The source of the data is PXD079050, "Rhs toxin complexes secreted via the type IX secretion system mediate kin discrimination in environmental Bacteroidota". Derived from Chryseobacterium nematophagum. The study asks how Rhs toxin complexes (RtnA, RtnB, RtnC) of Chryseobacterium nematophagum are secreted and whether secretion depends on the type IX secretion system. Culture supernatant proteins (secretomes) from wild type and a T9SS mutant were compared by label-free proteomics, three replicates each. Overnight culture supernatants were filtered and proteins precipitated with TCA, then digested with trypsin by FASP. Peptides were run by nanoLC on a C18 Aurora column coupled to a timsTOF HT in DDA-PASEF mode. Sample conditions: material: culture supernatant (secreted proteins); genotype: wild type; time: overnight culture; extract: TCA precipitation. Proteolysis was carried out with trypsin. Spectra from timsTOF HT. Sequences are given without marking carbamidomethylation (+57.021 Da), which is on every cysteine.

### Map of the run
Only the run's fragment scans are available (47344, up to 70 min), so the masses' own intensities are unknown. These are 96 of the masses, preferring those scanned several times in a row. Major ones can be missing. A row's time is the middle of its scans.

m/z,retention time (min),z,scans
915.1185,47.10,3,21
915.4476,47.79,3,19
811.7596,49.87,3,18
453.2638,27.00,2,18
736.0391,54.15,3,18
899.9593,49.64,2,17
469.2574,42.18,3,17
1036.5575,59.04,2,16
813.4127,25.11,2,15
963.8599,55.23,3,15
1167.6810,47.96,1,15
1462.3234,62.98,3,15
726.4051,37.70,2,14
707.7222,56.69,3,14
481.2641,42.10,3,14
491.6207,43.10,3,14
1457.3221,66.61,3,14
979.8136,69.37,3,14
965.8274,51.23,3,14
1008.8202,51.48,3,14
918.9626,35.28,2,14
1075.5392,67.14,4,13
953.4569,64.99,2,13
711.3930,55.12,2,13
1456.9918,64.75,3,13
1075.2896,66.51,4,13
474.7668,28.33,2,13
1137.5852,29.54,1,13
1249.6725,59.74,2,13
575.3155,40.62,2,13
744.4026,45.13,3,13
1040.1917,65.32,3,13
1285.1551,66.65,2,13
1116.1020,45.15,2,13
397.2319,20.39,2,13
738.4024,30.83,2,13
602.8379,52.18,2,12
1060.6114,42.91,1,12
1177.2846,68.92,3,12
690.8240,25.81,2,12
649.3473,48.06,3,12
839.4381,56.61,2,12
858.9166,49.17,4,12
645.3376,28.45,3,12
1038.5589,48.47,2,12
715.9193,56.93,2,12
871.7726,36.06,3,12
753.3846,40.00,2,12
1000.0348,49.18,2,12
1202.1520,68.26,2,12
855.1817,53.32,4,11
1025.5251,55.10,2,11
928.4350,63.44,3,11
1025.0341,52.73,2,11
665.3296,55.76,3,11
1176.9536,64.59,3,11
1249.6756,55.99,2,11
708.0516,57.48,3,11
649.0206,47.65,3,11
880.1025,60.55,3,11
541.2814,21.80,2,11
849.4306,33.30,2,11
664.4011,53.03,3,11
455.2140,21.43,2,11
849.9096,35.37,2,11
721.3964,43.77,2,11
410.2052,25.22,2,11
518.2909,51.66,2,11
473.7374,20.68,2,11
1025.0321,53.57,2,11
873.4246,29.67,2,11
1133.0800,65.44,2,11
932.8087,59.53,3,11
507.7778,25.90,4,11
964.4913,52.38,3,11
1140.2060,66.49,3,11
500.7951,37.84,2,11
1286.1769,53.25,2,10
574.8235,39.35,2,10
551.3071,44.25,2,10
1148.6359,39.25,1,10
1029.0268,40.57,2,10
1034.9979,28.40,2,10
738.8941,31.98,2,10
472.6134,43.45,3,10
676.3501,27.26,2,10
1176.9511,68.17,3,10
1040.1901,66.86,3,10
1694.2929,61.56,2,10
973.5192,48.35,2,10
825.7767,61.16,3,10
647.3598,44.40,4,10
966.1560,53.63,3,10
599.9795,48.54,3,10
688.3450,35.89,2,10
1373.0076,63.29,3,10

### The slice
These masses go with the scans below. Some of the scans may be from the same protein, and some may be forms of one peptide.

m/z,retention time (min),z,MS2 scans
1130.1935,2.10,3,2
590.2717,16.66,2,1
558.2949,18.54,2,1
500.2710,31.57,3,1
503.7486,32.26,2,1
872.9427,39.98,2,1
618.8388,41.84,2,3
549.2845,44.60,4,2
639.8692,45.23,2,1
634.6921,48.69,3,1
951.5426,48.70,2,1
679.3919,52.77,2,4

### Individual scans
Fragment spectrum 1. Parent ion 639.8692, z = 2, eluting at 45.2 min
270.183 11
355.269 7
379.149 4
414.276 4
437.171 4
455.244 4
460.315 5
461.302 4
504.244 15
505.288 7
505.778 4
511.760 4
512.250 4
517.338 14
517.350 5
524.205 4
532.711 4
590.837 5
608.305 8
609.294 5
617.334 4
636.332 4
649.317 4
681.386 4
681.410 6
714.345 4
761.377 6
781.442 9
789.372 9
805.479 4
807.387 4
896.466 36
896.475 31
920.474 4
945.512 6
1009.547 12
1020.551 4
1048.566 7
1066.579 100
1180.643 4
Interpretation: VIGIDTYGSILK
Conf.: 0.99
From: Pyridoxal-phosphate dependent enzyme (D1631_07835, A0A3M7TI18)
Labelled peaks: 270.18 [b3]; 355.27 [y3-H2O]; 437.17 [int. DTYG]; 460.32 [y4]; 505.29 [y9++]; 517.34 [y5]; 781.44 [y7]; 896.48 [y8]; 1009.55 [y9]; 1048.57 [y10-H2O]; 1066.58 [y10]

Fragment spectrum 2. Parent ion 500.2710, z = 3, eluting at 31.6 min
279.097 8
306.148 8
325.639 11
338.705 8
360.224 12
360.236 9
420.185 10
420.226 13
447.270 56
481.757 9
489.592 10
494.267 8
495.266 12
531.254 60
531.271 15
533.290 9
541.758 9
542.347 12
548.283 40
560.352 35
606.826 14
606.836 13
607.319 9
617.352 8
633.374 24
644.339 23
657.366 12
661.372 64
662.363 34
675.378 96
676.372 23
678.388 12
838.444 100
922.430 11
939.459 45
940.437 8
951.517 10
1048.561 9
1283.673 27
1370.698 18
Interpretation: KSAFNIYDLSGKR
Conf.: 0.99
From: T9SS C-terminal target domain-containing protein (D1632_02840, A0A3M7LHX8)
Labelled peaks: 279.10 [int. YD]; 306.15 [int. SAF]; 360.24 [y3]; 447.27 [y4]; 494.27 [precursor-H2O+++]; 531.25 [b5-NH3]; 533.29 [y9++]; 542.35 [y5-H2O]; 548.28 [b5]; 560.35 [y5]; 606.83 [y10++]; 633.37 [a6]; 644.34 [b6-NH3]; 657.37 [y6-H2O]; 661.37 [b6]; 675.38 [y6]; 838.44 [y7]; 922.43 [b8-NH3]; 939.46 [b8]; 951.52 [y8]; 1048.56 [y9-NH3]; 1283.67 [y11]; 1370.70 [y12]

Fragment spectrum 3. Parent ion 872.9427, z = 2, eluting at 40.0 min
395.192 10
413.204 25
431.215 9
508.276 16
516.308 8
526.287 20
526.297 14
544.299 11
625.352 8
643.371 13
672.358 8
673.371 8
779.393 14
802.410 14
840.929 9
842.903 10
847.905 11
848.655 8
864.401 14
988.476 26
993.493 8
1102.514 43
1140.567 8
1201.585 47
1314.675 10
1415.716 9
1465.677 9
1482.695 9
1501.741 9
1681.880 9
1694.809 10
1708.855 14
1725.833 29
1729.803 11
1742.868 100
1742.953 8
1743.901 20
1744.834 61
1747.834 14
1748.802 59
Interpretation: ELSTIVNGEEFNPAPK
Conf.: 0.99
From: PorV/PorQ family protein (D1631_04900, A0A3M7LFF3)
Labelled peaks: 413.20 [b4-H2O]; 431.22 [b4]; 526.29 [b5-H2O]; 526.30 [y5]; 544.30 [b5]; 625.35 [b6-H2O]; 643.37 [b6]; 673.37 [y6]; 802.41 [y7]; 988.48 [y9]; 1102.51 [y10]; 1201.59 [y11]; 1314.68 [y12]; 1415.72 [y13]; 1501.74 [b14]

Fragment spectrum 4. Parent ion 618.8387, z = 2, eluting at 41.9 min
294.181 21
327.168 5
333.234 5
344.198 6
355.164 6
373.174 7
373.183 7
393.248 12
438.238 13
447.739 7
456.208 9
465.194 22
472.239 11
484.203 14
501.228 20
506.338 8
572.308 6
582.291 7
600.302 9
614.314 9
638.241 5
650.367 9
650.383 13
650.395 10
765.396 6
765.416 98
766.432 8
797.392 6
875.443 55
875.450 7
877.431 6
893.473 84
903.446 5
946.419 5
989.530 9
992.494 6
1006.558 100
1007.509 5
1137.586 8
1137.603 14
Interpretation: VMLQDGSIVFK
Conf.: 0.99
From: T9SS C-terminal target domain-containing protein (D1632_01350, A0A3M7LEQ2)
Labelled peaks: 294.18 [y2]; 344.20 [b3]; 373.17 [int. DGSI]; 393.25 [y3]; 438.24 [y8-H2O++]; 506.34 [y4]; 650.38 [y6]; 765.42 [y7]; 875.45 [y8-H2O]; 893.47 [y8]; 989.53 [y9-NH3]; 1006.56 [y9]; 1137.60 [y10]

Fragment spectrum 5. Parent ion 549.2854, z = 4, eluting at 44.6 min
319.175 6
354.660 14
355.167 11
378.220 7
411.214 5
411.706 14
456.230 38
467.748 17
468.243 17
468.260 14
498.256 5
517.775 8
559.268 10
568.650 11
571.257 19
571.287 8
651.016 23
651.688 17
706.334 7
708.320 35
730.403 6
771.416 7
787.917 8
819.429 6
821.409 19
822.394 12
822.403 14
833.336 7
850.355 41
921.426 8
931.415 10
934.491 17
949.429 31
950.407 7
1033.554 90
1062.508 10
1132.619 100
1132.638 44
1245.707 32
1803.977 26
Interpretation: DQFTKDDVIVVLLHDHGSR
Conf.: 0.99
From: Pyridoxal-phosphate dependent enzyme (D1631_07835, A0A3M7TI18)
Labelled peaks: 319.18 [y3]; 354.66 [y6++]; 456.23 [y4]; 467.75 [y8++]; 571.26 [y5]; 651.02 [y17+++]; 708.32 [y6]; 730.40 [y13++]; 787.92 [y14++]; 821.41 [y7]; 833.34 [b7-NH3]; 850.36 [b7]; 921.43 [a8]; 931.42 [b8-H2O]; 934.49 [y8]; 949.43 [b8]; 1033.55 [y9]; 1062.51 [b9]; 1132.62 [y10]; 1245.71 [y11]; 1803.98 [y16]

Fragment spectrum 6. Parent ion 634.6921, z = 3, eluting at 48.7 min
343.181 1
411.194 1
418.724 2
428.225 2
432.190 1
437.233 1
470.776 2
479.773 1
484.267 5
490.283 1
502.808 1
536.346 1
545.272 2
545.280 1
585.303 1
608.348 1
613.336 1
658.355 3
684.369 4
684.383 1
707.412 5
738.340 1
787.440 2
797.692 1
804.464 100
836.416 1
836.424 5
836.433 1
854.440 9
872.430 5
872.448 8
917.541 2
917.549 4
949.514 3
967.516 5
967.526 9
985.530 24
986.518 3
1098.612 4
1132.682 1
Interpretation: NNKIDVSTLIPGNYILK
Conf.: 0.90
From: T9SS C-terminal target domain-containing protein (D1632_01350, A0A3M7LEQ2)
Labelled peaks: 432.19 [int. PGNY]; 484.27 [b9-H2O++]; 536.35 [y4]; 545.27 [int. PGNYI]; 585.30 [b5]; 658.36 [int. PGNYIL]; 684.37 [b6]; 707.41 [y6]; 787.44 [y7-NH3]; 804.46 [y7]; 854.44 [b8-H2O]; 872.45 [b8]; 917.55 [y8]; 967.53 [b9-H2O]; 985.53 [b9]; 1098.61 [b10]

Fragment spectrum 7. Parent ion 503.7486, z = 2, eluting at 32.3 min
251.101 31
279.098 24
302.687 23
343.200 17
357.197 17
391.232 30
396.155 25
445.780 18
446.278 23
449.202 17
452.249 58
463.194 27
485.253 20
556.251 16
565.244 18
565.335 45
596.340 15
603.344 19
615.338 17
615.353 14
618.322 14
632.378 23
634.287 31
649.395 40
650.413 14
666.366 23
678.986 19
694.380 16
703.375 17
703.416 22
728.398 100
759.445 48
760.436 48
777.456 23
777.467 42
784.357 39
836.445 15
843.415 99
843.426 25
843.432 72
Interpretation: YDYLAYAK
Conf.: 0.99
From: PorV/PorQ family protein (D1631_04900, A0A3M7LFF3)
Labelled peaks: 251.10 [a2]; 279.10 [b2]; 452.25 [y4]; 565.34 [y5]; 728.40 [y6]; 843.43 [y7]

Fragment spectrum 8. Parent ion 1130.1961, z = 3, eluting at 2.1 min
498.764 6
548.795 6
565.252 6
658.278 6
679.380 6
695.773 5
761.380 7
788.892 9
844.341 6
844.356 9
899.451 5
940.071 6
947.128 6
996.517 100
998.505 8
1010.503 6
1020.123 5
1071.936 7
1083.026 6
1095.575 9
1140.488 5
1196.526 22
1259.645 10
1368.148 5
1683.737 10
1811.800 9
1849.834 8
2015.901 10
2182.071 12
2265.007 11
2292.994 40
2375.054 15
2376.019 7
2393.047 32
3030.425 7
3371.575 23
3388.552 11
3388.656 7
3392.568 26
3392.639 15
Interpretation: no reliable match
Part of the spectrum fits: ETQNANWTNFYSNIQGFNYVPGYEYVLR [z=3] - 658.28 [b6]; 679.38 [y5]; 844.36 [b7]; 996.52 [y8]; 1683.74 [b14]; 1811.80 [b15]; 2182.07 [y18]; 2292.99 [b19]

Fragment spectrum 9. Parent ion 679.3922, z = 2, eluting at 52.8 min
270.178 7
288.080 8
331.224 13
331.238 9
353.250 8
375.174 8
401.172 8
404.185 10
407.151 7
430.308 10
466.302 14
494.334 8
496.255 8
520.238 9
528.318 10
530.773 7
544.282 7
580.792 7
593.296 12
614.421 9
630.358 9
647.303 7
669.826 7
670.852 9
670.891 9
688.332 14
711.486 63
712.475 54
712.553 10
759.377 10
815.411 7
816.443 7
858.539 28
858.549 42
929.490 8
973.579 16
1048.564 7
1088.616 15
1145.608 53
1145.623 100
Interpretation: VLGDDFPALVLAK
Conf.: 0.99
From: Pyridoxal-phosphate dependent enzyme (D1631_07835, A0A3M7TI18)
Labelled peaks: 270.18 [b3]; 331.24 [y3]; 401.17 [int. LGDD]; 430.31 [y4]; 494.33 [int. PALVL]; 614.42 [y6]; 647.30 [b6]; 670.89 [precursor-NH3++]; 711.49 [y7]; 815.41 [b8]; 858.55 [y8]; 973.58 [y9]; 1088.62 [y10]; 1145.62 [y11]

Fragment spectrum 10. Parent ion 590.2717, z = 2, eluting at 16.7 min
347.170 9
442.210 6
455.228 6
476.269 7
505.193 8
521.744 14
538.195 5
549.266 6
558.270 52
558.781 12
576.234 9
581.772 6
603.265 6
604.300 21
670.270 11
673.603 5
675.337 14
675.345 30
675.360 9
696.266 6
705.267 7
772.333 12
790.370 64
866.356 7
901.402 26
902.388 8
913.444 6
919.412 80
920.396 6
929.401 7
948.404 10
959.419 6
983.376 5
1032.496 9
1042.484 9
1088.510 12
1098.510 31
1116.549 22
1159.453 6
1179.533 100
Interpretation: M[Oxidation]IEDAEKDGR
Conf.: 0.99
From: Pyridoxal-phosphate dependent enzyme (D1631_07835, A0A3M7TI18)
Labelled peaks: 347.17 [y3]; 505.19 [b4]; 558.27 [precursor-CH4SO++]; 576.23 [b5]; 604.30 [y5]; 675.35 [y6]; 705.27 [b6]; 790.37 [y7]; 901.40 [y8-H2O]; 902.39 [y8-NH3]; 919.41 [y8]; 948.40 [b8]; 1032.50 [y9]; 1179.53 [precursor]

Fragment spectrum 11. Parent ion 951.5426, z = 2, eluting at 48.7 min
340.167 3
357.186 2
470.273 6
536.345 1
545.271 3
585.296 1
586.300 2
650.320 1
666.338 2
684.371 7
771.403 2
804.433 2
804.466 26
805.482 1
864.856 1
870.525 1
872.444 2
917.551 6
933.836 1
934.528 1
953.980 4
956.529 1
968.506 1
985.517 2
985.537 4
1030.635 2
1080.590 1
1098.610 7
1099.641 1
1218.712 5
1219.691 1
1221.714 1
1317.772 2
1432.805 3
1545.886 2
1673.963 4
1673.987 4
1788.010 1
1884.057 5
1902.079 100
The same neutral mass as scan 6, at another charge and at about the same time. Shared peaks include that scan's b5, b6, b8, b9, b10, y4, y7 and y8.
Interpretation: NNKIDVSTLIPGNYILK
Conf.: 0.99
From: T9SS C-terminal target domain-containing protein (D1632_01350, A0A3M7LEQ2)
Labelled peaks: 340.17 [b3-NH3]; 357.19 [b3]; 470.27 [b4]; 536.35 [y4]; 545.27 [int. PGNYI]; 585.30 [b5]; 684.37 [b6]; 771.40 [b7]; 804.47 [y7]; 872.44 [b8]; 917.55 [y8]; 968.51 [b9-NH3]; 985.54 [b9]; 1030.64 [y9]; 1080.59 [b10-H2O]; 1098.61 [b10]; 1218.71 [y11]; 1317.77 [y12]; 1432.81 [y13]; 1545.89 [y14]; 1673.99 [y15]; 1788.01 [y16]; 1902.08 [precursor]

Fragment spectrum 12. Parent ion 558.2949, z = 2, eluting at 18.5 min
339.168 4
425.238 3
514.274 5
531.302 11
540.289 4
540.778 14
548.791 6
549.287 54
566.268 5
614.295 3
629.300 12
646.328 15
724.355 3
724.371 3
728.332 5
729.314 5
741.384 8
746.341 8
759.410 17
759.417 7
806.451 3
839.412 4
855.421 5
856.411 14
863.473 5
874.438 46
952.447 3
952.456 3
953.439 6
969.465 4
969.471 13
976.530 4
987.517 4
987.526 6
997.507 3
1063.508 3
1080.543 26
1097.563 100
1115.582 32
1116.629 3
Interpretation: QIDIDRNNK
Conf.: 0.99
From: T9SS C-terminal target domain-containing protein (D1632_01350, A0A3M7LEQ2)
Labelled peaks: 339.17 [b3-H2O]; 514.27 [y4-NH3]; 531.30 [y4]; 549.29 [precursor-H2O++]; 629.30 [y5-NH3]; 646.33 [y5]; 724.36 [b6-NH3]; 741.38 [b6]; 759.41 [y6]; 855.42 [b7]; 856.41 [y7-H2O]; 874.44 [y7]; 952.45 [b8-NH3]; 969.47 [b8]; 987.53 [y8]; 1115.58 [precursor]

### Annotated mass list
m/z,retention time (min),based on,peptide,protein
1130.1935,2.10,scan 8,unassigned,-
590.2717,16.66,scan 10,M[Oxidation]IEDAEKDGR,Pyridoxal-phosphate dependent enzyme (A0A3M7TI18)
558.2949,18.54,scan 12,QIDIDRNNK,T9SS C-terminal target domain-containing protein (A0A3M7LEQ2)
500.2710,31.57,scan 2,KSAFNIYDLSGKR,T9SS C-terminal target domain-containing protein (A0A3M7LHX8)
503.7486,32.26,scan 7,YDYLAYAK,PorV/PorQ family protein (A0A3M7LFF3)
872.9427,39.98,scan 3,ELSTIVNGEEFNPAPK,PorV/PorQ family protein (A0A3M7LFF3)
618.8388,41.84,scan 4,VMLQDGSIVFK,T9SS C-terminal target domain-containing protein (A0A3M7LEQ2)
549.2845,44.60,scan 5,DQFTKDDVIVVLLHDHGSR,Pyridoxal-phosphate dependent enzyme (A0A3M7TI18)
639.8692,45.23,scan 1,VIGIDTYGSILK,Pyridoxal-phosphate dependent enzyme (A0A3M7TI18)
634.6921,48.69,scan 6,NNKIDVSTLIPGNYILK,T9SS C-terminal target domain-containing protein (A0A3M7LEQ2)
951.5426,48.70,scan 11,NNKIDVSTLIPGNYILK,T9SS C-terminal target domain-containing protein (A0A3M7LEQ2)
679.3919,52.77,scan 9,VLGDDFPALVLAK,Pyridoxal-phosphate dependent enzyme (A0A3M7TI18)

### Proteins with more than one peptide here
- Scans 1, 5, 9 and 10: 4 peptides of Pyridoxal-phosphate dependent enzyme (D1631_07835, A0A3M7TI18). These scans cover residues 22-34, 52-61, 203-214 and 291-309 of its 327 residues.
- Scans 3 and 7: 2 peptides of PorV/PorQ family protein (D1631_04900, A0A3M7LFF3). These scans cover residues 85-92 and 211-226 of its 360 residues.
- Scans 4, 6, 11 and 12: 3 peptides of T9SS C-terminal target domain-containing protein (D1632_01350, A0A3M7LEQ2). These scans cover residues 278-311 of its 316 residues.